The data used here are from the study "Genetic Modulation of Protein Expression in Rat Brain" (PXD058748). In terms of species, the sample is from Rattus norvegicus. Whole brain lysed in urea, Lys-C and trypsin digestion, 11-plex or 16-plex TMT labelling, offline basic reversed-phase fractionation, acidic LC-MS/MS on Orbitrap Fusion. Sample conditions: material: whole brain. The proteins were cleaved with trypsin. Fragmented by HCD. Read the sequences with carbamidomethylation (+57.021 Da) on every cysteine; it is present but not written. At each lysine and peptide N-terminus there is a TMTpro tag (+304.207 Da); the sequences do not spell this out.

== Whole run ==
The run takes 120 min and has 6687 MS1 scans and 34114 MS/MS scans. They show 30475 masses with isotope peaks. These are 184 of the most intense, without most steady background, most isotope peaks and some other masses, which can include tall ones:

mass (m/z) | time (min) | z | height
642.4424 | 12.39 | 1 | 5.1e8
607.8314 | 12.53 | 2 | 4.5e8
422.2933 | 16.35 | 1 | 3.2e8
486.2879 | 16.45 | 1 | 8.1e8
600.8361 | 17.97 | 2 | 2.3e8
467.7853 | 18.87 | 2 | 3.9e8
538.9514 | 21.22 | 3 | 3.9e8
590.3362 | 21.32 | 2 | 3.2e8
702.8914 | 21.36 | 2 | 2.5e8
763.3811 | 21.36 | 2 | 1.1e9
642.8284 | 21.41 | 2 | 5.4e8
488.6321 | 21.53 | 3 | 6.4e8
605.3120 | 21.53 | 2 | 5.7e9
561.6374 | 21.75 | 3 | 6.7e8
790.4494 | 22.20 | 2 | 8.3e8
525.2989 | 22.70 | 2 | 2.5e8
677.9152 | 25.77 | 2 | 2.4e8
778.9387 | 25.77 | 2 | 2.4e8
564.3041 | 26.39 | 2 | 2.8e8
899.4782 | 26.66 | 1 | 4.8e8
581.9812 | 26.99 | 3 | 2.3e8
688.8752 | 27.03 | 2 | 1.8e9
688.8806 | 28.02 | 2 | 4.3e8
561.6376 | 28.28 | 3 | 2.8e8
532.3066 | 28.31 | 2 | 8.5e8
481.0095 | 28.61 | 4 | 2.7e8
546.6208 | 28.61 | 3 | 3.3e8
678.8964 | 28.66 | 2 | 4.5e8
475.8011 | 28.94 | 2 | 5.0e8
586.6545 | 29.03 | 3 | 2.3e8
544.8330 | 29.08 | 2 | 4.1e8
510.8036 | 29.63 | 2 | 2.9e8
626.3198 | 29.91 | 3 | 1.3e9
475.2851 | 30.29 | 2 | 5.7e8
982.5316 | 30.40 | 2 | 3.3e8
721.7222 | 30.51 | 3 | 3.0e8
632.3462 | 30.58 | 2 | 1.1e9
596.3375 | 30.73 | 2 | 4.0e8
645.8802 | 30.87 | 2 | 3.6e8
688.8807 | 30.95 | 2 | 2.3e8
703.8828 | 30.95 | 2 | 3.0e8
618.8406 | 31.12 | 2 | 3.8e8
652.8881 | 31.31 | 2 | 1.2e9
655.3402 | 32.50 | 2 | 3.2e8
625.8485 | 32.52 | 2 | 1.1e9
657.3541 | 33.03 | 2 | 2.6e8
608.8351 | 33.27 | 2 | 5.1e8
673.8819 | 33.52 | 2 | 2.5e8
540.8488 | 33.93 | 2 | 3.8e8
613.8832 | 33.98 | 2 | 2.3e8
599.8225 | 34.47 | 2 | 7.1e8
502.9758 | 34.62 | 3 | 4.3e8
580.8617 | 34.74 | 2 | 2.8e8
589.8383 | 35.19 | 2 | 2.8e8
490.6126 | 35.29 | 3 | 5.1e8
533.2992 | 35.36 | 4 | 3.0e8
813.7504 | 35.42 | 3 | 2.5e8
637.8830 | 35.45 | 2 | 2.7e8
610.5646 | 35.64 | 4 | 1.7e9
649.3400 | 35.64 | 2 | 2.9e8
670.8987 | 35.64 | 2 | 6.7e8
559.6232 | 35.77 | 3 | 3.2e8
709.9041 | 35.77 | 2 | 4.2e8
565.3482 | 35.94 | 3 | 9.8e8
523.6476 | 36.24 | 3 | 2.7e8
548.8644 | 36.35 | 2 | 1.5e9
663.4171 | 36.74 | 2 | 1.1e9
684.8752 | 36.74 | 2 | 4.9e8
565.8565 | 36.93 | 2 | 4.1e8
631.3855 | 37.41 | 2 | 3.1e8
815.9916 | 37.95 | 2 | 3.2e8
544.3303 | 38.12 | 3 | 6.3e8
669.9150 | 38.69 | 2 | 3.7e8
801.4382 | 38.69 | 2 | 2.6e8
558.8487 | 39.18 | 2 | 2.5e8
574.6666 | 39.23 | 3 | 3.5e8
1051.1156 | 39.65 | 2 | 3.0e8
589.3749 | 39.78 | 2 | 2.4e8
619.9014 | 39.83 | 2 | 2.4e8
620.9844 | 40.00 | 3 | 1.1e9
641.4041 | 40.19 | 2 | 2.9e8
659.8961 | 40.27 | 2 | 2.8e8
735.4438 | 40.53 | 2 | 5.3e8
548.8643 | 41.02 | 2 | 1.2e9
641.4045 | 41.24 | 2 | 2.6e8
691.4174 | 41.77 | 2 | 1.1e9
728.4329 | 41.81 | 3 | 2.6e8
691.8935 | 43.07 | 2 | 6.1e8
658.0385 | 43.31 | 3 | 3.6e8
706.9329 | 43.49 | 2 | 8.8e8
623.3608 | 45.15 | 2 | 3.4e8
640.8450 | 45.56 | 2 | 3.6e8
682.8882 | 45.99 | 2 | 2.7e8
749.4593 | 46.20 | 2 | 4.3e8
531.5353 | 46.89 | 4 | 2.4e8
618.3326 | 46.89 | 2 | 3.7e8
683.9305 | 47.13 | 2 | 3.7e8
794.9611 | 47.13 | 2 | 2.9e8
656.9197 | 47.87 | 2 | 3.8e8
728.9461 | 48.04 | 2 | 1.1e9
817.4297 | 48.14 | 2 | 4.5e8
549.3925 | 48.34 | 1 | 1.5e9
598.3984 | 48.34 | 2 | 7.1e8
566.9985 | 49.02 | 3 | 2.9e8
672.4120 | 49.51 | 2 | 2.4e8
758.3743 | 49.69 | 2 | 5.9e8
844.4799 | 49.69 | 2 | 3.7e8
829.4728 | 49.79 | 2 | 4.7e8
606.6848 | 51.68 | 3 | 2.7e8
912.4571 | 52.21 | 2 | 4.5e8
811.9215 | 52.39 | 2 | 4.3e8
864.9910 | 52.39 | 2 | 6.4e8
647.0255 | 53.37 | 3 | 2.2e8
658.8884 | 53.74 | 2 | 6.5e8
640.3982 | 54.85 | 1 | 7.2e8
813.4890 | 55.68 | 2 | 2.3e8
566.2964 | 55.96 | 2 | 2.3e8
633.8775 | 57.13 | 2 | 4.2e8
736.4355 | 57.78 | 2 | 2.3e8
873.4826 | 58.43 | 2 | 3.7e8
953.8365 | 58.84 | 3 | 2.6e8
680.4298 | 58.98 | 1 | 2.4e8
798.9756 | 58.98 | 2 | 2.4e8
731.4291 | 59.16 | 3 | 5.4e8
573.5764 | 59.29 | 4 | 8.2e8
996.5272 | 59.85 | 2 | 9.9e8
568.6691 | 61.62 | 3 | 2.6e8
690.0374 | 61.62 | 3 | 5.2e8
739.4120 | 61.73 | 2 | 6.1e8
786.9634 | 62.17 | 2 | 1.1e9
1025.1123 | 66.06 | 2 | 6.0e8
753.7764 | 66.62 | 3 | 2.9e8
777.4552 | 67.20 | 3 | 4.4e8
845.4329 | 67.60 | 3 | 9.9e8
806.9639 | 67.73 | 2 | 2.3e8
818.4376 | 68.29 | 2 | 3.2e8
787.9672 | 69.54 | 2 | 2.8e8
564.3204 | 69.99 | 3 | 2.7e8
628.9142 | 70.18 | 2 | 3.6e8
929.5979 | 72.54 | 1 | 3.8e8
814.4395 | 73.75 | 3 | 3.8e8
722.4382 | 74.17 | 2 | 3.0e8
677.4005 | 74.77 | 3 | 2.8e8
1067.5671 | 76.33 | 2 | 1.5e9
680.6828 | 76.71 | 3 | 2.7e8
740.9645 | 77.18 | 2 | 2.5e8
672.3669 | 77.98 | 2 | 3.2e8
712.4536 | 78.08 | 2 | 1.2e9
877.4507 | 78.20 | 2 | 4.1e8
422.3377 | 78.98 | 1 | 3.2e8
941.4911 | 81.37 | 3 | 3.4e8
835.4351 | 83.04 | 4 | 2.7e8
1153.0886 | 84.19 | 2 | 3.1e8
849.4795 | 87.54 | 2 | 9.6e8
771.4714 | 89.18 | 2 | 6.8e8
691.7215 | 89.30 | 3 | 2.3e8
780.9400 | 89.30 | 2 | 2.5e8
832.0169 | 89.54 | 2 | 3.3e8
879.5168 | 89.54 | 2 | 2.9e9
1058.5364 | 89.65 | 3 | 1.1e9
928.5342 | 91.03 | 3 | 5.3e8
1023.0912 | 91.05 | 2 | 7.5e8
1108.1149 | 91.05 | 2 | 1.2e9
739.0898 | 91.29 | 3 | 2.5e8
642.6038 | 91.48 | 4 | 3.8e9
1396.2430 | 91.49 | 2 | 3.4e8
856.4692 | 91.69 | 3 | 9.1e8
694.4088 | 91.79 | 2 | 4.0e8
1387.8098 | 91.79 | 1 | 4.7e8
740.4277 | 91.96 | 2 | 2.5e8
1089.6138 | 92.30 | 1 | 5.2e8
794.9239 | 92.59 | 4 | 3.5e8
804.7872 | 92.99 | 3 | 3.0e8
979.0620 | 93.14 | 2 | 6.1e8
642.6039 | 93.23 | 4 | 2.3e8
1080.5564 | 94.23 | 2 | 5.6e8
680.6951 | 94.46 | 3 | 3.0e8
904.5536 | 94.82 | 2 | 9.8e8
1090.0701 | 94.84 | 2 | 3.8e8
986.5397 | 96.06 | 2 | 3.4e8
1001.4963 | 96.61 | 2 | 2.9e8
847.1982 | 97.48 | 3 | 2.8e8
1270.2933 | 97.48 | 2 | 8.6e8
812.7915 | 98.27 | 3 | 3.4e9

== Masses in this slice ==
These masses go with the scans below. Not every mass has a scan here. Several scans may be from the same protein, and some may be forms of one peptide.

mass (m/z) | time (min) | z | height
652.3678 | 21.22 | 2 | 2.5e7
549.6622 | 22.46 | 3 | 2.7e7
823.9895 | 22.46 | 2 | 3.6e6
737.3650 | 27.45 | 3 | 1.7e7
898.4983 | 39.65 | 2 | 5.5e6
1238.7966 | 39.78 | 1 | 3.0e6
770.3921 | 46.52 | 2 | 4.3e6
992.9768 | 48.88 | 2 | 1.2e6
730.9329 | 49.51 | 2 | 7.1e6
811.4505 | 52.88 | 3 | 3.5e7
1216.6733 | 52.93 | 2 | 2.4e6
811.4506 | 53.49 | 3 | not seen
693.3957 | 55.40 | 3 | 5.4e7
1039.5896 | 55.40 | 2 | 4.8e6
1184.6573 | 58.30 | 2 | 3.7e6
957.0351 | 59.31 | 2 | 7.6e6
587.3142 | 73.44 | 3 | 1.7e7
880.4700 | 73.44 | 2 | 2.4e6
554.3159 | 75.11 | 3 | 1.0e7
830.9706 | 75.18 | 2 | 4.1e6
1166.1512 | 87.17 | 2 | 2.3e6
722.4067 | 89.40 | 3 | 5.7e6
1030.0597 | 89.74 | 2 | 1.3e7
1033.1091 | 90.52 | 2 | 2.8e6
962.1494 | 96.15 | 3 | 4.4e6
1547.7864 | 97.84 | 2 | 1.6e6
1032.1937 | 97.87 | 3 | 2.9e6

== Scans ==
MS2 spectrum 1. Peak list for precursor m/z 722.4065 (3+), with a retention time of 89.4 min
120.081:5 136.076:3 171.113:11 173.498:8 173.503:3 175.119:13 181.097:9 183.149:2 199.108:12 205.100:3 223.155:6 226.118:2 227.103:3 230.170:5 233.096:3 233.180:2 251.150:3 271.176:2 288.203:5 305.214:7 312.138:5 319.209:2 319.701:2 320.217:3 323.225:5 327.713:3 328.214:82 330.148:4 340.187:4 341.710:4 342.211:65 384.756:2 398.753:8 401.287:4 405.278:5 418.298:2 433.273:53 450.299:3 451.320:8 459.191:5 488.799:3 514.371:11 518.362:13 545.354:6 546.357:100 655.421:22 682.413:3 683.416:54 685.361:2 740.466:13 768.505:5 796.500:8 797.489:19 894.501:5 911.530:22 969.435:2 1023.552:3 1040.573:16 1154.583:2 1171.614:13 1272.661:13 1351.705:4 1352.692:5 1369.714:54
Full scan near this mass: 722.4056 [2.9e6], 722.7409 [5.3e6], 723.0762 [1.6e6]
Fragment annotation: 175.119 [y1]; 288.203 [y2]; 401.287 [y3]; 514.371 [y4]; 740.466 [y6]; 797.489 [y7]; 911.530 [y8]; 1040.573 [y9]; 1171.614 [y10]; 1272.661 [y11]; 1369.714 [y12]; 685.361 [y12++]; 433.273 [b1]; 546.357 [b2]; 683.416 [b3]; 342.211 [b3++]; 796.500 [b4]; 398.753 [b4++]; 271.176 [y2-NH3]; 894.501 [y8-NH3]; 1023.552 [y9-NH3]; 1154.583 [y10-NH3]; 1352.692 [y12-NH3]; 488.799 [b6-H2O++]; 1351.705 [b9-NH3]; 405.278 [a1]; 518.362 [a2]; 655.421 [a3]; 768.505 [a4]; 171.113 [int PT-CO]; 181.097 [int PT-H2O]; 199.108 [int PT]; 205.100 [int TM-CO]; 223.155 [int LH-CO]; 227.103 [int PE]; 233.096 [int TM]; 251.150 [int LH]; 312.138 [int PTM-H2O]; 330.148 [int PTM]; 340.187 [int PEL]; 459.191 [int PTME]; 305.214 [cleaved tag]
Possible peptides:
  QLHIPTMENGPELILR, 99%
From: Branched-chain-amino-acid aminotransferase, mitochondrial (Bcat2, O35854)

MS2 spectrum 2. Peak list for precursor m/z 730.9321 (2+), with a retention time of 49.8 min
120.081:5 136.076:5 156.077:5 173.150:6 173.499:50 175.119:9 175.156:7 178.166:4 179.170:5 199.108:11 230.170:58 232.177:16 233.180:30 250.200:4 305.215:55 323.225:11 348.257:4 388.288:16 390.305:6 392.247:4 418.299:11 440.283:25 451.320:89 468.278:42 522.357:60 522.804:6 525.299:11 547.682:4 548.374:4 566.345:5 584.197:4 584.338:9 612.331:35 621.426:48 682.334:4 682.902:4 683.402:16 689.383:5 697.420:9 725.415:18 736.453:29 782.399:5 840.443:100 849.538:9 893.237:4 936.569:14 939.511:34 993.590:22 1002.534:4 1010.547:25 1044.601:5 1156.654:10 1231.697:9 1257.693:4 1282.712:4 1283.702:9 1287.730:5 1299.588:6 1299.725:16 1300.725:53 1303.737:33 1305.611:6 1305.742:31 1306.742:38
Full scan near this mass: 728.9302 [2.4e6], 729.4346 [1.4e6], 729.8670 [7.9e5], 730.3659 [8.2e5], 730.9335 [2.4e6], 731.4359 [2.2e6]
Fragment annotation: 451.320 [y1]; 522.357 [y2]; 621.426 [y3]; 736.453 [y4]; 849.538 [y5]; 936.569 [y6]; 993.590 [y7]; 468.278 [b1]; 525.299 [b2]; 612.331 [b3]; 725.415 [b4]; 840.443 [b5]; 939.511 [b6]; 1010.547 [b7]; 440.283 [a1]; 584.338 [a3]; 697.420 [a4]; 136.076 [imm(Y)]; 305.215 [cleaved tag]
Possible peptides:
  YGSLDVAK, 99%
From: Ankyrin 2 (Ank2, A0A0G2KAS9)

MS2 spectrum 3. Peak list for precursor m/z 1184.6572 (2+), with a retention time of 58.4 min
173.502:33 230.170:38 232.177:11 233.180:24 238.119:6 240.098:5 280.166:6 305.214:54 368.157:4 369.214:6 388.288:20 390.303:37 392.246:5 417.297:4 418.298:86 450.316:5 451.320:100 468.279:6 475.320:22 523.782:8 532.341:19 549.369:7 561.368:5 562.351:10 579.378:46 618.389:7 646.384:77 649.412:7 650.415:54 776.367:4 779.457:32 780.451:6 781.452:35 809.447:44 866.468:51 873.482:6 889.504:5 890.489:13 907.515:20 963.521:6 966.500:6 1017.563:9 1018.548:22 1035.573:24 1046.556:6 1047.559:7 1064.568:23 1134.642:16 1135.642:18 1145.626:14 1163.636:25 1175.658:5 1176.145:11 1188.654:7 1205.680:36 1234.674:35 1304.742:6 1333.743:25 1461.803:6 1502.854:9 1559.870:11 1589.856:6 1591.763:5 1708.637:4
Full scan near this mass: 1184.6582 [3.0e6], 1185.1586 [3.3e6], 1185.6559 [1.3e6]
Fragment annotation: 451.320 [y1]; 579.378 [y2]; 650.415 [y3]; 779.457 [y4]; 907.515 [y5]; 1035.573 [y6]; 1134.642 [y7]; 1205.680 [y8]; 1304.742 [y9]; 1502.854 [y11]; 1559.870 [y12]; 418.298 [b1]; 475.320 [b2]; 532.341 [b3]; 646.384 [b4]; 809.447 [b5]; 866.468 [b6]; 963.521 [b7]; 1064.568 [b8]; 1163.636 [b9]; 1234.674 [b10]; 1333.743 [b11]; 1461.803 [b12]; 1589.856 [b13]; 561.368 [y2-H2O]; 562.351 [y2-NH3]; 889.504 [y5-H2O]; 890.489 [y5-NH3]; 1017.563 [y6-H2O]; 1018.548 [y6-NH3]; 1188.654 [y8-NH3]; 1046.556 [b8-H2O]; 1145.626 [b9-H2O]; 390.303 [a1]; 618.389 [a4]; 781.452 [a5]; 1135.642 [a9]; 1175.658 [p-H2O++]; 1176.145 [p-NH3++]; 369.214 [int PTVA]; 468.279 [int PTVAV]; 305.214 [cleaved tag]; 1047.559 [b8-H2O 13C]
Possible peptides:
  LGGNYGPTVAVQQEAQK, 99%
From: Branched-chain-amino-acid aminotransferase, mitochondrial (Bcat2, O35854)

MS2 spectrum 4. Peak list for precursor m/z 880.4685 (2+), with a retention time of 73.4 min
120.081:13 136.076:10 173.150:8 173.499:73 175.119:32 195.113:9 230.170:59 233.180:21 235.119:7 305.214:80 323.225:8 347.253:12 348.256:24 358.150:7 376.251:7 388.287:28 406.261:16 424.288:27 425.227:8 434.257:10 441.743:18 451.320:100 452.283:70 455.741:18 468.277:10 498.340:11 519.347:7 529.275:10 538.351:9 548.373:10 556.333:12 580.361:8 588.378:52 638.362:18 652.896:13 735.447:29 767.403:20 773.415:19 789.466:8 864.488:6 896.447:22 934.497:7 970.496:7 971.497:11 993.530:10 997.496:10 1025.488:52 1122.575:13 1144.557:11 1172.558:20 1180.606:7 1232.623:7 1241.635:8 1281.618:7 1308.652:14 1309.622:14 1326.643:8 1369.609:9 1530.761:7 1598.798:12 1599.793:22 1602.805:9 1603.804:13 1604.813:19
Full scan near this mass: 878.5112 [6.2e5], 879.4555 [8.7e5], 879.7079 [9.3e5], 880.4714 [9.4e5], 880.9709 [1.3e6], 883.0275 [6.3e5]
Fragment annotation: 451.320 [y1]; 588.378 [y2]; 735.447 [y3]; 864.488 [y4]; 993.530 [y5]; 1122.575 [y6]; 1308.652 [y7]; 452.283 [b1]; 638.362 [b2]; 767.403 [b3]; 896.447 [b4]; 1025.488 [b5]; 1172.558 [b6]; 1309.622 [b7]; 424.288 [a1]; 997.496 [a5]; 1144.557 [a6]; 1281.618 [a7]; 120.081 [imm(F)]; 305.214 [cleaved tag]
Possible peptides:
  FWEEEFHK, 99%
From: Cysteine--tRNA ligase, cytoplasmic (Cars1, A6HYC6)

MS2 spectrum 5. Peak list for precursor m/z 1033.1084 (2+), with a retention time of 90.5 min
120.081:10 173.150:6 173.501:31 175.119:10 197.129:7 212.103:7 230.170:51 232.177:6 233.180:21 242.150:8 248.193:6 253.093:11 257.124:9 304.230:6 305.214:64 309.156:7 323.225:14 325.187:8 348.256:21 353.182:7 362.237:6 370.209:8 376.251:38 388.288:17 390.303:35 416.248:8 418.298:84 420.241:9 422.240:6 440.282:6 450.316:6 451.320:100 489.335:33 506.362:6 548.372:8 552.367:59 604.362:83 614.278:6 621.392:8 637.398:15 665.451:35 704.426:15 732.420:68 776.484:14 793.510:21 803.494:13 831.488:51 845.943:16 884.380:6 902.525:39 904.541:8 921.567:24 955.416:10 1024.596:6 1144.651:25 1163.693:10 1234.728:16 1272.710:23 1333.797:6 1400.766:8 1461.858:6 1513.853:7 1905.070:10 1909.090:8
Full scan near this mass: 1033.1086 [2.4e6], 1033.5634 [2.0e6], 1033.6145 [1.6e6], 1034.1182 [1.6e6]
Fragment annotation: 451.320 [y1]; 552.367 [y2]; 665.451 [y3]; 793.510 [y4]; 921.567 [y5]; 1163.693 [y7]; 1234.728 [y8]; 1333.797 [y9]; 1461.858 [y10]; 418.298 [b1]; 489.335 [b2]; 604.362 [b3]; 732.420 [b4]; 831.488 [b5]; 902.525 [b6]; 1144.651 [b8]; 1272.710 [b9]; 1400.766 [b10]; 1513.853 [b11]; 776.484 [y4-NH3]; 904.541 [y5-NH3]; 390.303 [a1]; 704.426 [a4]; 803.494 [a5]; 1024.596 [p-NH3++]; 242.150 [int IQ]; 257.124 [int QQ]; 370.209 [int IQQ]; 305.214 [cleaved tag]
Possible peptides:
  LADQVAEIQQLTK, 99%
From: Rho guanine nucleotide exchange factor 10-like protein (Arhgef10l, M0RBM9)

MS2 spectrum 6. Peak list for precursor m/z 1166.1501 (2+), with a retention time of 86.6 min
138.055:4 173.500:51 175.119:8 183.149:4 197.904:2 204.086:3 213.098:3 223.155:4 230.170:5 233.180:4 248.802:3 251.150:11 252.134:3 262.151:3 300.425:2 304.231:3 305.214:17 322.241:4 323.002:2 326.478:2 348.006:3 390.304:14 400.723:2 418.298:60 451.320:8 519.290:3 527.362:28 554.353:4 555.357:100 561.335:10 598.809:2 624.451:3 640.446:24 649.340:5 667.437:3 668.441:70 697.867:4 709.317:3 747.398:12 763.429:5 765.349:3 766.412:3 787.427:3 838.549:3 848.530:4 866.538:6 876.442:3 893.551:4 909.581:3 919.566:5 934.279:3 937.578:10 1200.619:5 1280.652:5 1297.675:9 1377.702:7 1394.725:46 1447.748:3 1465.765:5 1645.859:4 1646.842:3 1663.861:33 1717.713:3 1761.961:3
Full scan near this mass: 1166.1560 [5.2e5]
Fragment annotation: 175.119 [y1]; 262.151 [y2]; 561.335 [y5]; 747.398 [y7]; 876.442 [y8]; 1200.619 [y11]; 1297.675 [y12]; 649.340 [y12++]; 1394.725 [y13]; 697.867 [y13++]; 1465.765 [y14]; 1663.861 [y16]; 418.298 [b1]; 555.357 [b2]; 668.441 [b3]; 866.538 [b5]; 937.578 [b6]; 1280.652 [y12-NH3]; 1377.702 [y13-NH3]; 1447.748 [y14-H2O]; 1645.859 [y16-H2O]; 1646.842 [y16-NH3]; 848.530 [b5-H2O]; 919.566 [b6-H2O]; 390.304 [a1]; 527.362 [a2]; 640.446 [a3]; 838.549 [a5]; 909.581 [a6]; 223.155 [int HL-CO]; 251.150 [int HL]; 519.290 [int PPPLN]; 305.214 [cleaved tag]
Possible peptides:
  LHLPTAPPPLNEGESLVSR, 99%
From: Ankyrin 2 (Ank2, A0A0G2KAS9)

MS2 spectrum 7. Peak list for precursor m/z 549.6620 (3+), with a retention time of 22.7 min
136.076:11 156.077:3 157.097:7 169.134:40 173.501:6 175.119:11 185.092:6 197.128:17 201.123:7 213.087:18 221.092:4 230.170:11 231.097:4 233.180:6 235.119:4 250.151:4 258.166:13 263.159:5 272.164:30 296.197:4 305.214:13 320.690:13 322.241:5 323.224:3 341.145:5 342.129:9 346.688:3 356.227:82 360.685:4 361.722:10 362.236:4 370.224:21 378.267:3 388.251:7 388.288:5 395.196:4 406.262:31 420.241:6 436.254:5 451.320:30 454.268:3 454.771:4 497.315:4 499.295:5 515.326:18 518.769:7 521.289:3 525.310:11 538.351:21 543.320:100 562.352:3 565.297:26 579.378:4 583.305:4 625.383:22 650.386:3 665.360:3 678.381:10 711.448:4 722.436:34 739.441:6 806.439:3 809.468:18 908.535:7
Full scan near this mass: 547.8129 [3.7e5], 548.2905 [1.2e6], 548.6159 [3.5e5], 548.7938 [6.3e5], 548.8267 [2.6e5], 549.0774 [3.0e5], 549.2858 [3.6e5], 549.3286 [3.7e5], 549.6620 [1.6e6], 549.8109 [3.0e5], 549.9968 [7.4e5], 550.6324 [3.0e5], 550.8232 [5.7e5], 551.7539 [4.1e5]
Fragment annotation: 451.320 [y1]; 538.351 [y2]; 625.383 [y3]; 722.436 [y4]; 361.722 [y4++]; 809.468 [y5]; 908.535 [y6]; 454.771 [y6++]; 406.262 [b1]; 543.320 [b2]; 272.164 [b2++]; 320.690 [b3++]; 739.441 [b4]; 370.224 [b4++]; 525.310 [b2-H2O]; 263.159 [b2-H2O++]; 454.268 [b6-H2O++]; 378.267 [a1]; 515.326 [a2]; 711.448 [a4]; 157.097 [int SP-CO]; 169.134 [int PV-CO]; 185.092 [int SP]; 197.128 [int PV]; 235.119 [int HP]; 296.197 [int PVV]; 305.214 [cleaved tag]
Possible peptides:
  THPVVSPSSK, 99%
From: Ankyrin 2 (Ank2, A0A0G2KAS9)

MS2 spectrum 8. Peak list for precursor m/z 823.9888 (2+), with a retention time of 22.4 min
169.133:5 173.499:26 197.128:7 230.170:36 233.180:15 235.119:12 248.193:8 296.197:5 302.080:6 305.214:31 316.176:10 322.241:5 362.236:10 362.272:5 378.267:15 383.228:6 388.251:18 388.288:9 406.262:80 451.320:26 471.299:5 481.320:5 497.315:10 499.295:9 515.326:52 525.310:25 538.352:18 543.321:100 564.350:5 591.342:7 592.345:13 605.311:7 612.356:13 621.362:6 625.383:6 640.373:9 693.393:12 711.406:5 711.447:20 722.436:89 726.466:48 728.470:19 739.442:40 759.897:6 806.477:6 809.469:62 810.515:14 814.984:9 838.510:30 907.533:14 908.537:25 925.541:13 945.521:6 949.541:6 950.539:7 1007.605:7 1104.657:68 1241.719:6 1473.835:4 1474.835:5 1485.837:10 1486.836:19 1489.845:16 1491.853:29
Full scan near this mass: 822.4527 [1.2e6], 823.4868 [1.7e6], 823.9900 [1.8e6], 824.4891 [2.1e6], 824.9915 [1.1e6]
The same neutral mass as scan 7, at another charge and at about the same time. The peaks in common include that scan's b2, b4, y1, y2, y3, y4, y5 and y6.
Fragment annotation: 451.320 [y1]; 538.352 [y2]; 625.383 [y3]; 722.436 [y4]; 809.469 [y5]; 908.537 [y6]; 1007.605 [y7]; 1104.657 [y8]; 1241.719 [y9]; 621.362 [y9++]; 406.262 [b1]; 543.321 [b2]; 640.373 [b3]; 739.442 [b4]; 838.510 [b5]; 925.541 [b6]; 612.356 [y9-H2O++]; 525.310 [b2-H2O]; 907.533 [b6-H2O]; 378.267 [a1]; 515.326 [a2]; 711.447 [a4]; 810.515 [a5]; 814.984 [p-H2O++]; 169.133 [int PV-CO]; 197.128 [int PV]; 235.119 [int HP]; 296.197 [int PVV]; 383.228 [int PVVS]; 305.214 [cleaved tag]
Possible peptides:
  THPVVSPSSK, 99%
From: Ankyrin 2 (Ank2, A0A0G2KAS9)

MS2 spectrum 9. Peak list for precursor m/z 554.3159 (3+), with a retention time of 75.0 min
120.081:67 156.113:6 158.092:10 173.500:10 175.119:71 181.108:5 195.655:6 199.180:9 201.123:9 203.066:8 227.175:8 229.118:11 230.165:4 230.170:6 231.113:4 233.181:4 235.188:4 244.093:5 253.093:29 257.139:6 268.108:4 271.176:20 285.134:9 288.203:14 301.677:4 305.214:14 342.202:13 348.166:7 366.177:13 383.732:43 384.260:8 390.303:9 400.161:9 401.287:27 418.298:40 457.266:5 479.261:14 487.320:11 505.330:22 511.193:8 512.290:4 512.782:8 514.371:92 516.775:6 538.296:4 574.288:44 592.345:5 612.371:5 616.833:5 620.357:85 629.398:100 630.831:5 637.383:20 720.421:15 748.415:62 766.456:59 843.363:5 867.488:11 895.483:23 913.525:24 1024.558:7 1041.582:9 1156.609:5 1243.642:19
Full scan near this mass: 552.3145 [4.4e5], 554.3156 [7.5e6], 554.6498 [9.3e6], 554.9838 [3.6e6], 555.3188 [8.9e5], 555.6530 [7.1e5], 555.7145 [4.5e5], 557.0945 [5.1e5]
Fragment annotation: 175.119 [y1]; 288.203 [y2]; 401.287 [y3]; 514.371 [y4]; 629.398 [y5]; 766.456 [y6]; 383.732 [y6++]; 913.525 [y7]; 457.266 [y7++]; 1041.582 [y8]; 1156.609 [y9]; 1243.642 [y10]; 418.298 [b1]; 505.330 [b2]; 620.357 [b3]; 748.415 [b4]; 895.483 [b5]; 516.775 [b6++]; 574.288 [b7++]; 630.831 [b8++]; 158.092 [y1-NH3]; 271.176 [y2-NH3]; 384.260 [y3-NH3]; 612.371 [y5-NH3]; 1024.558 [y8-NH3]; 512.290 [y8-H2O++]; 512.782 [y8-NH3++]; 487.320 [b2-H2O]; 390.303 [a1]; 720.421 [a4]; 867.488 [a5]; 199.180 [int IL-CO]; 201.123 [int DI-CO]; 203.066 [int SD]; 227.175 [int IL]; 229.118 [int DI]; 244.093 [int DQ]; 253.093 [int HD]; 257.139 [int FH-CO]; 285.134 [int FH]; 342.202 [int DIL]; 366.177 [int HDI]; 400.161 [int FHD]; 479.261 [int HDIL]; 120.081 [imm(F)]; 305.214 [cleaved tag]
Possible peptides:
  LSDQFHDILIR, 99%
From: Programmed cell death protein 6 (Pdcd6, G3V7W1)

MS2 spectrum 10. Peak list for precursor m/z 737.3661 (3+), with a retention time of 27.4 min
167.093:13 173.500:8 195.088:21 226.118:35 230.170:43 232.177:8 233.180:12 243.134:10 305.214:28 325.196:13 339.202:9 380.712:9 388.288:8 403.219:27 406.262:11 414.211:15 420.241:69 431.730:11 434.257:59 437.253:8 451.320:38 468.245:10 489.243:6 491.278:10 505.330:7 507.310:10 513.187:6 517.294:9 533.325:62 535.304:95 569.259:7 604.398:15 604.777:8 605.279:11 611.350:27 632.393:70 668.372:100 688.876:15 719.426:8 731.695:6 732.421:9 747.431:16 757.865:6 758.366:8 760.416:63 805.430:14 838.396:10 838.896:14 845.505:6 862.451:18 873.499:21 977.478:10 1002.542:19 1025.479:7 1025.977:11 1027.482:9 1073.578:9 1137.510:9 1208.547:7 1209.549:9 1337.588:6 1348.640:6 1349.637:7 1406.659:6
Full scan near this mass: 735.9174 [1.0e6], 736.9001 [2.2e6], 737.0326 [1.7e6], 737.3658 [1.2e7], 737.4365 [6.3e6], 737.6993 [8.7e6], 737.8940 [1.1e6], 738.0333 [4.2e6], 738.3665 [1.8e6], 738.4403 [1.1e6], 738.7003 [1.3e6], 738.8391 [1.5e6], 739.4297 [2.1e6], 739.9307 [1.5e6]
Fragment annotation: 451.320 [y1]; 611.350 [y2]; 668.372 [y3]; 805.430 [y4]; 403.219 [y4++]; 862.451 [y5]; 431.730 [y5++]; 977.478 [y6]; 489.243 [y6++]; 1137.510 [y7]; 569.259 [y7++]; 1208.547 [y8]; 604.777 [y8++]; 1337.588 [y9]; 838.396 [y12++]; 434.257 [b1]; 535.304 [b2]; 760.416 [b4]; 873.499 [b5]; 1002.542 [b6]; 1073.578 [b7]; 1348.640 [b9]; 517.294 [b2-H2O]; 406.262 [a1]; 507.310 [a2]; 732.421 [a4]; 845.505 [a5]; 731.695 [p-NH3+++]; 167.093 [int GH-CO]; 195.088 [int GH]; 226.118 [int PQ]; 243.134 [int LE]; 339.202 [int PQL]; 468.245 [int PQLE]; 305.214 [cleaved tag]; 605.279 [y8++ 13C]; 838.896 [y12++ 13C]; 1209.549 [y8 13C]; 1349.637 [b9 13C]
Possible peptides:
  ETPQLEACDGHGCK, 99%
From: Ankyrin 2 (Ank2, A0A0G2KAS9)

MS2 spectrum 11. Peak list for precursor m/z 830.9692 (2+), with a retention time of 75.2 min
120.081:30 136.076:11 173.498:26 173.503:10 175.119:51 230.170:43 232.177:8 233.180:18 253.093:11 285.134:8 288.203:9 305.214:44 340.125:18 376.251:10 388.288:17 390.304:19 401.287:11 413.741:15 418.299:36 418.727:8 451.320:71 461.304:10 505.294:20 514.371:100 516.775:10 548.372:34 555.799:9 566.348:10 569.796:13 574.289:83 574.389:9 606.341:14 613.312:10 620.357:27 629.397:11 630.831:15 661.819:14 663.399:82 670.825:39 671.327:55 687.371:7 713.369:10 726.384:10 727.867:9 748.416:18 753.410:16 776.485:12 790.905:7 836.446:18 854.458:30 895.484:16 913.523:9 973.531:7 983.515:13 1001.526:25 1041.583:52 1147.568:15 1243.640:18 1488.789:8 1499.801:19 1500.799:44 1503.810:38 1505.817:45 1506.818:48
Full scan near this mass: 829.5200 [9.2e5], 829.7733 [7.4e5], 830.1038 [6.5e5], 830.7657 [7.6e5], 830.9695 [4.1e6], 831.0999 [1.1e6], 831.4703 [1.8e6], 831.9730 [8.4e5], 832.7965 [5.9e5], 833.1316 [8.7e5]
The same neutral mass as scan 9, at another charge and at about the same time. Shared peaks include that scan's y1, y2, y3, y4, y5, y7, y8 and y10.
Fragment annotation: 175.119 [y1]; 288.203 [y2]; 401.287 [y3]; 514.371 [y4]; 629.397 [y5]; 913.523 [y7]; 1041.583 [y8]; 1243.640 [y10]; 418.299 [b1]; 620.357 [b3]; 748.416 [b4]; 895.484 [b5]; 516.775 [b6++]; 1147.568 [b7]; 574.289 [b7++]; 630.831 [b8++]; 687.371 [b9++]; 390.304 [a1]; 120.081 [imm(F)]; 305.214 [cleaved tag]
Possible peptides:
  LSDQFHDILIR, 99%
From: Programmed cell death protein 6 (Pdcd6, G3V7W1)

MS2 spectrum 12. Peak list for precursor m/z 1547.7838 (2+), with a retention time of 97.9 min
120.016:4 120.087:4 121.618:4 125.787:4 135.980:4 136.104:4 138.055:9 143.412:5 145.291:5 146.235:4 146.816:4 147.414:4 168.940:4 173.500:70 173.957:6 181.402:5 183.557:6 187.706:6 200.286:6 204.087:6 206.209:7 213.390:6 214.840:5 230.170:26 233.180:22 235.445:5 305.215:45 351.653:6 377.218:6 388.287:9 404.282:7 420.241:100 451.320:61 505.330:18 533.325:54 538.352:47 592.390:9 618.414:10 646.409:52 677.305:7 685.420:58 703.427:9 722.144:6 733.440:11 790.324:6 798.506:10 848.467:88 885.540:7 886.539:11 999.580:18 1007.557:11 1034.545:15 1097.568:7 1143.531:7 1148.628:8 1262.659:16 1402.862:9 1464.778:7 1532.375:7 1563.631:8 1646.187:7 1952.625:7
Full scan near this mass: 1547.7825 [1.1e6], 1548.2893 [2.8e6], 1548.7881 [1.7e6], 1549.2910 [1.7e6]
Fragment annotation: 451.320 [y1]; 538.352 [y2]; 685.420 [y3]; 798.506 [y4]; 885.540 [y5]; 999.580 [y6]; 420.241 [b1]; 533.325 [b2]; 646.409 [b3]; 733.440 [b4]; 848.467 [b5]; 1034.545 [b6]; 1262.659 [b8]; 505.330 [a2]; 618.414 [a3]; 305.215 [cleaved tag]
Possible peptides:
  DLLSDWLDSTGGSEVTDNSIFSK, 99%
From: Cysteine--tRNA ligase, cytoplasmic (Cars1, A6HYC6)

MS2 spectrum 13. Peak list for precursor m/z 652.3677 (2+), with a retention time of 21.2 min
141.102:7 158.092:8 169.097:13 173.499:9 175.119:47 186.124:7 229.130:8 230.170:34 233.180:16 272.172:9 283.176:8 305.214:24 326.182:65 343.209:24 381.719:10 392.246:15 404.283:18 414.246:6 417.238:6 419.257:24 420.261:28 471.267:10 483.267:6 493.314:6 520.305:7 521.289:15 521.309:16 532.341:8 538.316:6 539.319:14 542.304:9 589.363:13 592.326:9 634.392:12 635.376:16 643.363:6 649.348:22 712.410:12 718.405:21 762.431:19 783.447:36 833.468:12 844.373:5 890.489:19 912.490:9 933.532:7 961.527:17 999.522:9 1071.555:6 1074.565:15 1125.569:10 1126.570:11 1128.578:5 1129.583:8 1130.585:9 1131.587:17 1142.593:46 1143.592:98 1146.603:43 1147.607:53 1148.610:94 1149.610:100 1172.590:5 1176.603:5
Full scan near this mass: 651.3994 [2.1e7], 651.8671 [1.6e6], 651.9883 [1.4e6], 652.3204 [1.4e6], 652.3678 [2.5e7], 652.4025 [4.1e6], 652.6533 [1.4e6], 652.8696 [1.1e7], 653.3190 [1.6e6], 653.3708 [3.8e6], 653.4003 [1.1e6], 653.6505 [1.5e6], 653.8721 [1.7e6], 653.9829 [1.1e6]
Fragment annotation: 175.119 [y1]; 343.209 [y3]; 414.246 [y4]; 471.267 [y5]; 542.304 [y6]; 712.410 [y8]; 783.447 [y9]; 912.490 [y10]; 392.246 [b1]; 521.289 [b2]; 592.326 [b3]; 649.348 [b4]; 762.431 [b5]; 833.468 [b6]; 890.489 [b7]; 961.527 [b8]; 158.092 [y1-NH3]; 229.130 [y2-NH3]; 326.182 [y3-NH3]; 933.532 [a8]; 643.363 [p-H2O++]; 305.214 [cleaved tag]
Possible peptides:
  SEAGLAGAPAR, 99%
From: Adaptor related protein complex 3 subunit sigma 1 (Ap3s1, A0ABK0LFZ5)

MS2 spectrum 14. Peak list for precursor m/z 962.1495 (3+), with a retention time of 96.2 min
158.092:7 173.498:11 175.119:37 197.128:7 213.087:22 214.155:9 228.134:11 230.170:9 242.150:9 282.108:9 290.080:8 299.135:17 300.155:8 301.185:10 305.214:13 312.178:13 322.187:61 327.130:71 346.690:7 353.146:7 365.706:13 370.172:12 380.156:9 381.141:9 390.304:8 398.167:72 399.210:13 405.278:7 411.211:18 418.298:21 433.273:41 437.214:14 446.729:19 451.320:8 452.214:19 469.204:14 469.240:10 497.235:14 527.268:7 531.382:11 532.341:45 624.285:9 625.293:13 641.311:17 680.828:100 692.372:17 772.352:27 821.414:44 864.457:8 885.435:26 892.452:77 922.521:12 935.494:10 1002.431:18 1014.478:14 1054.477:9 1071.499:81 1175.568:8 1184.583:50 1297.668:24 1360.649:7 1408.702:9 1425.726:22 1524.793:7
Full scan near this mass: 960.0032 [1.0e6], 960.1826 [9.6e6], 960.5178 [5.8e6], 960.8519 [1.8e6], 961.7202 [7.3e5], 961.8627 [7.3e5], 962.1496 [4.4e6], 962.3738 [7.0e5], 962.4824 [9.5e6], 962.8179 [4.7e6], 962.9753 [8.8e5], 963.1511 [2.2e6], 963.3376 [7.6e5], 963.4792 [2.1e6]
Fragment annotation: 175.119 [y1]; 312.178 [y2]; 399.210 [y3]; 527.268 [y4]; 641.311 [y5]; 772.352 [y6]; 885.435 [y7]; 1014.478 [y8]; 1071.499 [y9]; 1184.583 [y10]; 1297.668 [y11]; 1425.726 [y12]; 1524.793 [y13]; 433.273 [b1]; 532.341 [b2]; 692.372 [b3]; 821.414 [b4]; 892.452 [b5]; 1175.568 [b8]; 1360.649 [b10]; 158.092 [y1-NH3]; 624.285 [y5-NH3]; 1054.477 [y9-NH3]; 1408.702 [y12-NH3]; 405.278 [a1]; 864.457 [a5]; 213.087 [int PD]; 214.155 [int QL-CO]; 228.134 [int VQ]; 242.150 [int QL]; 290.080 [int CE]; 300.155 [int LGE]; 327.130 [int PDN]; 398.167 [int APDN]; 497.235 [int PDNAV]; 625.293 [int PDNAVQ]; 305.214 [cleaved tag]
Possible peptides:
  QVCEAAPDNAVQLLGELMNQSHR, 99%
From: N-acetylgalactosamine kinase (Galk2, Q5XIG6)

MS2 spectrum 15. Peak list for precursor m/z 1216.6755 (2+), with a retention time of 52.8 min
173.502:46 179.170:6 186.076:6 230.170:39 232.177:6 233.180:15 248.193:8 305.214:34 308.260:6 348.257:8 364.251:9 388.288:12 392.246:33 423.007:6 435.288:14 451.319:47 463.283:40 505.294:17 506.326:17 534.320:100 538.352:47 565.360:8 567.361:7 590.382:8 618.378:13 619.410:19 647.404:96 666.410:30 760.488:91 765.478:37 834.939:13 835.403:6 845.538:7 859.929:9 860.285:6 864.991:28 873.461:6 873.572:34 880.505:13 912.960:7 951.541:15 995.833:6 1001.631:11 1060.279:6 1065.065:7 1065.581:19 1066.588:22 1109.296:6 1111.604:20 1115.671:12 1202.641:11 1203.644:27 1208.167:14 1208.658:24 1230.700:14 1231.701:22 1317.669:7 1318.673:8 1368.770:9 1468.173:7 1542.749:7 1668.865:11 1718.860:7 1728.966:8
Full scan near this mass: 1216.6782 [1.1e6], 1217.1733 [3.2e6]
Fragment annotation: 451.319 [y1]; 538.352 [y2]; 666.410 [y3]; 765.478 [y4]; 880.505 [y5]; 951.541 [y6]; 1065.581 [y7]; 1202.641 [y8]; 1317.669 [y9]; 392.246 [b1]; 463.283 [b2]; 534.320 [b3]; 647.404 [b4]; 760.488 [b5]; 873.572 [b6]; 1001.631 [b7]; 1115.671 [b8]; 1230.700 [b9]; 1542.749 [y11-NH3]; 364.251 [a1]; 435.288 [a2]; 506.326 [a3]; 619.410 [a4]; 1208.167 [p-NH3++]; 305.214 [cleaved tag]; 1066.588 [y7 13C]; 1208.658 [p-NH3++ 13C]; 1318.673 [y9 13C]
Possible peptides:
  SAALLLQNDHNADVQSK, 99%
From: Ankyrin 2 (Ank2, A0A0G2KAS9)

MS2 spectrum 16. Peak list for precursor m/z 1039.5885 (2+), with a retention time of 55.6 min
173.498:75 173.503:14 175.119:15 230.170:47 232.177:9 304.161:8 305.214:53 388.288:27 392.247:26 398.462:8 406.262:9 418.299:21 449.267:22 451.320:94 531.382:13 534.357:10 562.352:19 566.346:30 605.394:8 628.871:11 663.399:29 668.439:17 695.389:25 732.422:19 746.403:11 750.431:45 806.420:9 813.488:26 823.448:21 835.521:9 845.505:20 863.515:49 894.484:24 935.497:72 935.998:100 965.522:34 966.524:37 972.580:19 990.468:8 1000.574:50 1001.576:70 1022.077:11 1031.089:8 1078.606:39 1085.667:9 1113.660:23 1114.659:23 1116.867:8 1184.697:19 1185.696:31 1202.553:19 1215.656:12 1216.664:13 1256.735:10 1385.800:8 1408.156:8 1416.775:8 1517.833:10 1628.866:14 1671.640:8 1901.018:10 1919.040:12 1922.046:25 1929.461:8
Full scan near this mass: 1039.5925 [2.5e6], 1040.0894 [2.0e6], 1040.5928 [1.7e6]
Fragment annotation: 451.320 [y1]; 566.346 [y2]; 695.389 [y3]; 823.448 [y4]; 894.484 [y5]; 965.522 [y6]; 1078.606 [y7]; 1215.656 [y8]; 392.247 [b1]; 449.267 [b2]; 562.352 [b3]; 663.399 [b4]; 750.431 [b5]; 863.515 [b6]; 1000.574 [b7]; 1113.660 [b8]; 1184.697 [b9]; 806.420 [y4-NH3]; 732.422 [b5-H2O]; 845.505 [b6-H2O]; 534.357 [a3]; 835.521 [a6]; 972.580 [a7]; 1085.667 [a8]; 305.214 [cleaved tag]; 966.524 [y6 13C]; 1114.659 [b8 13C]; 1216.664 [y8 13C]
Possible peptides:
  SGLTSLHLAAQEDK, 99%
From: Ankyrin 2 (Ank2, A0A0G2KAS9)

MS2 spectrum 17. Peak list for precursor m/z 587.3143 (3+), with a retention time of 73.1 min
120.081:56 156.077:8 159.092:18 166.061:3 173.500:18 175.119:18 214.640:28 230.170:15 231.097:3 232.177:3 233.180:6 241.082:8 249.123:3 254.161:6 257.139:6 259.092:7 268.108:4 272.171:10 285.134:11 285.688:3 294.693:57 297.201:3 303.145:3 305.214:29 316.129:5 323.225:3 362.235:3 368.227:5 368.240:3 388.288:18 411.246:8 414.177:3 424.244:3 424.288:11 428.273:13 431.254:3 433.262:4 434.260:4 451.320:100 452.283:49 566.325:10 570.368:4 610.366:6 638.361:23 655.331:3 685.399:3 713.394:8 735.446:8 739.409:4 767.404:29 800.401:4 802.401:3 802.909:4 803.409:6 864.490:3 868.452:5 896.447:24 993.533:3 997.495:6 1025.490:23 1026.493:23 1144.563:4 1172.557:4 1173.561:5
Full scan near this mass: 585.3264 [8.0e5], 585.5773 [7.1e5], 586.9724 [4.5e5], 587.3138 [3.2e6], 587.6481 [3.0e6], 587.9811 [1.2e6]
Same neutral mass as scan 4, at another charge and at about the same time. The peaks in common include that scan's b3, b4, b5, b6, y1, y3, y4 and y5.
Fragment annotation: 451.320 [y1]; 294.693 [y2++]; 735.446 [y3]; 368.227 [y3++]; 864.490 [y4]; 993.533 [y5]; 452.283 [b1]; 638.361 [b2]; 767.404 [b3]; 896.447 [b4]; 1025.490 [b5]; 1172.557 [b6]; 570.368 [y2-H2O]; 424.288 [a1]; 610.366 [a2]; 739.409 [a3]; 868.452 [a4]; 997.495 [a5]; 1144.563 [a6]; 231.097 [int EE-CO]; 241.082 [int EE-H2O]; 257.139 [int FH-CO]; 259.092 [int EE]; 285.134 [int FH]; 316.129 [int WE]; 414.177 [int EFH]; 120.081 [imm(F)]; 159.092 [imm(W)]; 305.214 [cleaved tag]; 1026.493 [b5 13C]; 1173.561 [b6 13C]
Possible peptides:
  FWEEEFHK, 99%
From: Cysteine--tRNA ligase, cytoplasmic (Cars1, A6HYC6)

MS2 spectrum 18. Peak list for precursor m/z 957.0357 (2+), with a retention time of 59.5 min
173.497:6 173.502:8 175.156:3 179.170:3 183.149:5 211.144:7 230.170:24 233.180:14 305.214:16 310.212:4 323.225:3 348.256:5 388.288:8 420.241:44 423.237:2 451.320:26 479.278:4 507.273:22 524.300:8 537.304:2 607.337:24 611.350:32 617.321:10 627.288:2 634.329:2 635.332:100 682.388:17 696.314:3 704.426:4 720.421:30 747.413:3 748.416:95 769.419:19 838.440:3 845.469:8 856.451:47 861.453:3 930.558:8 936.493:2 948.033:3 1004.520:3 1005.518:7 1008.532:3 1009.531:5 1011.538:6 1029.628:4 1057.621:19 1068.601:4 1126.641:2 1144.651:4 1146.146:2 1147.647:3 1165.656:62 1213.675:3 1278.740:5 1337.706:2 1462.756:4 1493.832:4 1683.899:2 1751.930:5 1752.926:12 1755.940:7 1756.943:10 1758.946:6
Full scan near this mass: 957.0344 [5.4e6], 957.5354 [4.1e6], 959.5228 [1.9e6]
Fragment annotation: 451.320 [y1]; 611.350 [y2]; 682.388 [y3]; 769.419 [y4]; 856.451 [y5]; 1068.601 [y7]; 1165.656 [y8]; 1278.740 [y9]; 1493.832 [y11]; 747.413 [y11++]; 420.241 [b1]; 507.273 [b2]; 635.332 [b3]; 748.416 [b4]; 845.469 [b5]; 1057.621 [b7]; 1144.651 [b8]; 1462.756 [b11]; 838.440 [y5-H2O]; 1147.647 [y8-H2O]; 617.321 [b3-H2O]; 1126.641 [b8-H2O]; 1213.675 [b9-H2O]; 479.278 [a2]; 607.337 [a3]; 720.421 [a4]; 1029.628 [a7]; 948.033 [p-H2O++]; 183.149 [int LP-CO]; 211.144 [int LP]; 310.212 [int PLV]; 305.214 [cleaved tag]
Possible peptides:
  DSQLPLVSSACK, 99%
From: Ankyrin 2 (Ank2, A0A0G2KAS9)

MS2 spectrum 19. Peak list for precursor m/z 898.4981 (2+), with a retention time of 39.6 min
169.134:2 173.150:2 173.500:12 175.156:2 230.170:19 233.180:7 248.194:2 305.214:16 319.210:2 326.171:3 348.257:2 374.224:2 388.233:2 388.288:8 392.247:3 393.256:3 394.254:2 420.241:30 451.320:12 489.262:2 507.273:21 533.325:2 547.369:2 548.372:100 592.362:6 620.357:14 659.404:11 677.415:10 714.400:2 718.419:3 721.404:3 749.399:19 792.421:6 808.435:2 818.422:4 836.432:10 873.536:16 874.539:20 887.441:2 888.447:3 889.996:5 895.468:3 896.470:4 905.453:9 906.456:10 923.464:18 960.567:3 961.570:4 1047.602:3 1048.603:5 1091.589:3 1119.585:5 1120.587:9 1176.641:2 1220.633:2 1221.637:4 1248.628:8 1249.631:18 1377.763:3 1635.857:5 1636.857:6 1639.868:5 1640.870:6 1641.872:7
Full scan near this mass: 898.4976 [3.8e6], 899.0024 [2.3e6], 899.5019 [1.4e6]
Fragment annotation: 451.320 [y1]; 548.372 [y2]; 677.415 [y3]; 873.536 [y5]; 960.567 [y6]; 1047.602 [y7]; 1176.641 [y8]; 420.241 [b1]; 507.273 [b2]; 620.357 [b3]; 749.399 [b4]; 836.432 [b5]; 923.464 [b6]; 1119.585 [b8]; 1248.628 [b9]; 659.404 [y3-H2O]; 489.262 [b2-H2O]; 818.422 [b5-H2O]; 905.453 [b6-H2O]; 392.247 [a1]; 592.362 [a3]; 721.404 [a4]; 808.435 [a5]; 895.468 [a6]; 1091.589 [a8]; 1220.633 [a9]; 326.171 [int PVE]; 305.214 [cleaved tag]; 906.456 [b6-H2O 13C]
Possible peptides:
  DSLESSPVEPK, 99%
From: Ankyrin 2 (Ank2, A0A0G2KAS9)

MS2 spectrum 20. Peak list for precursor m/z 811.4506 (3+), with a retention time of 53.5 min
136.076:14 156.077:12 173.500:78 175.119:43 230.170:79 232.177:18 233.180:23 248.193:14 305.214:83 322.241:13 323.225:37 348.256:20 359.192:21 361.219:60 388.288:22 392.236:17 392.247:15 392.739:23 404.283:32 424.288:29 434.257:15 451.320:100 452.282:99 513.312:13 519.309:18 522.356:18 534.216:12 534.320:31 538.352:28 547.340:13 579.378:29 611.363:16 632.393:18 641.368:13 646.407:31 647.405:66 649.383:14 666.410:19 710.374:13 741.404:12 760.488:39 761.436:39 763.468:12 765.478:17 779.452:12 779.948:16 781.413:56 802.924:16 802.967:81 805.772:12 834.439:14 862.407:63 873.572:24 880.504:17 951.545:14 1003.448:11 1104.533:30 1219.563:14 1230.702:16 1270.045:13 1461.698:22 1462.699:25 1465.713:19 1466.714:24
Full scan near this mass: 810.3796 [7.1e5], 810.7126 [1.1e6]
The same neutral mass as scan 15, at another charge. Recurring here: that scan's b6, b9, y1, y2, y3, y4, y5 and y6.
Fragment annotation: 451.320 [y1]; 538.352 [y2]; 666.410 [y3]; 765.478 [y4]; 880.504 [y5]; 951.545 [y6]; 392.247 [b1]; 534.320 [b3]; 647.405 [b4]; 760.488 [b5]; 873.572 [b6]; 1230.702 [b9]; 741.404 [b11++]; 834.439 [b13++]; 649.383 [y3-NH3]; 805.772 [p-NH3+++]; 305.214 [cleaved tag]
Possible peptides:
  SAALLLQNDHNADVQSK, 99%
From: Ankyrin 2 (Ank2, A0A0G2KAS9)

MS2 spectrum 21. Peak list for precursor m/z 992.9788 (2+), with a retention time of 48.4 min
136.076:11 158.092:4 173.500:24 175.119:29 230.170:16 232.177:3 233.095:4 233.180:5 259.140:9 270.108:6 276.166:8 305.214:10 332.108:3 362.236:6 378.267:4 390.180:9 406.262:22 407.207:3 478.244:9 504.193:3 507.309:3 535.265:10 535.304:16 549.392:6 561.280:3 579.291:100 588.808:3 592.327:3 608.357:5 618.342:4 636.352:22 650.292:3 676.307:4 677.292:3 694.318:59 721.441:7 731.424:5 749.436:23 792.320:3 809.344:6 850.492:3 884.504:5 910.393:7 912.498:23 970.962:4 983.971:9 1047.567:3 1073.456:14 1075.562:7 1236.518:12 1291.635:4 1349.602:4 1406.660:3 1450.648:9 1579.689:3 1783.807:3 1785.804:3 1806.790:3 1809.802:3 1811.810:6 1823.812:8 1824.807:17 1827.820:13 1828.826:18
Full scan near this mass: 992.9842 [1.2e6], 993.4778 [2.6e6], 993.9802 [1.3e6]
Fragment annotation: 175.119 [y1]; 276.166 [y2]; 407.207 [y3]; 478.244 [y4]; 579.291 [y5]; 694.318 [y6]; 809.344 [y7]; 910.393 [y8]; 1073.456 [y9]; 1236.518 [y10]; 1349.602 [y11]; 1450.648 [y12]; 1579.689 [y13]; 406.262 [b1]; 535.304 [b2]; 636.352 [b3]; 749.436 [b4]; 912.498 [b5]; 1075.562 [b6]; 1291.635 [b8]; 1406.660 [b9]; 158.092 [y1-NH3]; 259.140 [y2-NH3]; 390.180 [y3-NH3]; 561.280 [y5-H2O]; 676.307 [y6-H2O]; 677.292 [y6-NH3]; 792.320 [y7-NH3]; 618.342 [b3-H2O]; 731.424 [b4-H2O]; 378.267 [a1]; 507.309 [a2]; 608.357 [a3]; 721.441 [a4]; 884.504 [a5]; 1047.567 [a6]; 983.971 [p-H2O++]; 233.095 [int MT]; 332.108 [int TDD]; 136.076 [imm(Y)]; 305.214 [cleaved tag]
Possible peptides:
  TETLYYTDDTAMTR, 99%
From: ADP-ribosylhydrolase ARH3 (Adprs, F7FP45)

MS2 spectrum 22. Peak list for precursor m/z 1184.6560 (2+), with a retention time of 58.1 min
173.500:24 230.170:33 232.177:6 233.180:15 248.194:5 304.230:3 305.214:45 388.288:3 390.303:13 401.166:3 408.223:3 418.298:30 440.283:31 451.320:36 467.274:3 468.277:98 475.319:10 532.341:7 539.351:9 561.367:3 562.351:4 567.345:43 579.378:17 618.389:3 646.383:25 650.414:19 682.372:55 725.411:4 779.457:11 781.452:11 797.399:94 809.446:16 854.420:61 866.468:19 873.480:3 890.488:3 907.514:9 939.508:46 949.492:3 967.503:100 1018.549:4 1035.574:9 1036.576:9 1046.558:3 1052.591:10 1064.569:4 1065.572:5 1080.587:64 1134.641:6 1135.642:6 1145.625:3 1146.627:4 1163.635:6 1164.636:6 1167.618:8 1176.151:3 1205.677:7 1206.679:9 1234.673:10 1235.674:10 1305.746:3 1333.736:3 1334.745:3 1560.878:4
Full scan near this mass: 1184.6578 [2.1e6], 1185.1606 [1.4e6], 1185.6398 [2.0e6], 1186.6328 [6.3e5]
Same precursor as scan 3 and at about the same time. Shared peaks include scan 3's y1, y2, y3, y4, y5, y6, y7 and y8.
Fragment annotation: 451.320 [y1]; 579.378 [y2]; 650.414 [y3]; 779.457 [y4]; 907.514 [y5]; 1035.574 [y6]; 1134.641 [y7]; 1205.677 [y8]; 418.298 [b1]; 475.319 [b2]; 532.341 [b3]; 646.383 [b4]; 809.446 [b5]; 866.468 [b6]; 1064.569 [b8]; 1163.635 [b9]; 1234.673 [b10]; 1333.736 [b11]; 561.367 [y2-H2O]; 562.351 [y2-NH3]; 890.488 [y5-NH3]; 1018.549 [y6-NH3]; 967.503 [y16-NH3++]; 1046.558 [b8-H2O]; 1145.625 [b9-H2O]; 390.303 [a1]; 618.389 [a4]; 781.452 [a5]; 1036.576 [a8]; 1135.642 [a9]; 1206.679 [a10]; 1305.746 [a11]; 1176.151 [p-NH3++]; 468.277 [int PTVAV]; 305.214 [cleaved tag]; 1065.572 [b8 13C]; 1146.627 [b9-H2O 13C]; 1164.636 [b9 13C]; 1235.674 [b10 13C]; 1334.745 [b11 13C]
Possible peptides:
  LGGNYGPTVAVQQEAQK, 99%
From: Branched-chain-amino-acid aminotransferase, mitochondrial (Bcat2, O35854)

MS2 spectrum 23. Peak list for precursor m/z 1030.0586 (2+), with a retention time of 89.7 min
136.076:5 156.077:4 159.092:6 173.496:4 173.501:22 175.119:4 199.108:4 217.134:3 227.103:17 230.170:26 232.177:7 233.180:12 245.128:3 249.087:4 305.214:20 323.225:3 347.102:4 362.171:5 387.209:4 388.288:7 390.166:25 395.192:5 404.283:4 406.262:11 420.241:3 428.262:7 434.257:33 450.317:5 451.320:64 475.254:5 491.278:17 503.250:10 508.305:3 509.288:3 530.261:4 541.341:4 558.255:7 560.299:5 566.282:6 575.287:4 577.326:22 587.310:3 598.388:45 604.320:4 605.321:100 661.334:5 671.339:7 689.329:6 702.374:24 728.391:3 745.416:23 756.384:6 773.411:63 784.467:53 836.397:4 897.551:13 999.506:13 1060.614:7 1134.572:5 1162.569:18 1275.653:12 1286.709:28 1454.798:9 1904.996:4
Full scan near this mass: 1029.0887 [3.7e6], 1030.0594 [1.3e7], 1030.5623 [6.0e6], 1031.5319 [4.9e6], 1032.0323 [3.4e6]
Fragment annotation: 451.320 [y1]; 598.388 [y2]; 784.467 [y3]; 897.551 [y4]; 1060.614 [y5]; 1286.709 [y7]; 1454.798 [y9]; 434.257 [b1]; 491.278 [b2]; 605.321 [b3]; 702.374 [b4]; 773.411 [b5]; 999.506 [b7]; 1162.569 [b8]; 1275.653 [b9]; 587.310 [b3-H2O]; 756.384 [b5-NH3]; 406.262 [a1]; 577.326 [a3]; 745.416 [a5]; 1134.572 [a8]; 199.108 [int PE-CO]; 227.103 [int PE]; 390.166 [int PEY]; 395.192 [int PAPE]; 503.250 [int PEYI]; 558.255 [int PAPEY]; 671.339 [int PAPEYI]; 689.329 [int PEYIW]; 836.397 [int PEYIWF]; 136.076 [imm(Y)]; 159.092 [imm(W)]; 305.214 [cleaved tag]
Possible peptides:
  EGNPAPEYIWFK, 99%
From: Junctional adhesion molecule B (Jam2, Q3MHC0)

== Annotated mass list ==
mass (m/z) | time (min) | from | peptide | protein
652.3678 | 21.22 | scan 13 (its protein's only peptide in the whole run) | SEAGLAGAPAR | Ap3s1 (rests on one peptide)
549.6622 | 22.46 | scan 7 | THPVVSPSSK | Ank2
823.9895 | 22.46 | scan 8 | THPVVSPSSK | Ank2
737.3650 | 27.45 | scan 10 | ETPQLEACDGHGCK | Ank2
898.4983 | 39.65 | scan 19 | DSLESSPVEPK | Ank2
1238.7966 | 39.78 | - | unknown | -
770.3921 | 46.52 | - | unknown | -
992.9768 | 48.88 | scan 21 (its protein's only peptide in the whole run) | TETLYYTDDTAMTR | Adprs (rests on one peptide)
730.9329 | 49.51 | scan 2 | YGSLDVAK | Ank2
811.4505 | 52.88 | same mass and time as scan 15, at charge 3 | SAALLLQNDHNADVQSK | Ank2
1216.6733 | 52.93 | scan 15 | SAALLLQNDHNADVQSK | Ank2
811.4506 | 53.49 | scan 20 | SAALLLQNDHNADVQSK | Ank2
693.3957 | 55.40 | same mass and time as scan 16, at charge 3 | SGLTSLHLAAQEDK | Ank2
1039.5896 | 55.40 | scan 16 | SGLTSLHLAAQEDK | Ank2
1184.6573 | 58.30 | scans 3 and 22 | LGGNYGPTVAVQQEAQK | Bcat2
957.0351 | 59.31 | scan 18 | DSQLPLVSSACK | Ank2
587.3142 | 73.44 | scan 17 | FWEEEFHK | Cars1
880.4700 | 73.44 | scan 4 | FWEEEFHK | Cars1
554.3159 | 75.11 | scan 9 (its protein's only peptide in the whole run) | LSDQFHDILIR | Pdcd6 (rests on one peptide)
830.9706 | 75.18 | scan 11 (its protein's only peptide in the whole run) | LSDQFHDILIR | Pdcd6 (rests on one peptide)
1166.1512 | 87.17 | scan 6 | LHLPTAPPPLNEGESLVSR | Ank2
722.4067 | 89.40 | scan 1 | QLHIPTMENGPELILR | Bcat2
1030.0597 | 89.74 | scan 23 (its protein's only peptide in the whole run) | EGNPAPEYIWFK | Jam2 (rests on one peptide)
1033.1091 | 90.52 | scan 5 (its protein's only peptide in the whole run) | LADQVAEIQQLTK | Arhgef10l (rests on one peptide)
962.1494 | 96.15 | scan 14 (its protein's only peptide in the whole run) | QVCEAAPDNAVQLLGELMNQSHR | Galk2 (rests on one peptide)
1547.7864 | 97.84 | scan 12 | DLLSDWLDSTGGSEVTDNSIFSK | Cars1
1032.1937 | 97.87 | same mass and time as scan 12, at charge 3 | DLLSDWLDSTGGSEVTDNSIFSK | Cars1

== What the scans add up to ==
- Scans 1, 3 and 22: 2 peptides of Branched-chain-amino-acid aminotransferase, mitochondrial (Bcat2, O35854). These scans cover residues 231-247 and 357-372 of its 393 residues.
- Scans 2, 6, 7, 8, 10, 15, 16, 18, 19 and 20: 8 peptides of Ankyrin 2 (Ank2, A0A0G2KAS9). These scans cover residues 222-238, 588-595, 709-722, 1059-1077, 1820-1829, 2363-2374, 2479-2489 and 2777-2790 of its 4013 residues.
- Scans 4, 12 and 17: 2 peptides of Cysteine--tRNA ligase, cytoplasmic (Cars1, A6HYC6). These scans cover residues 275-297 and 301-308 of its 831 residues.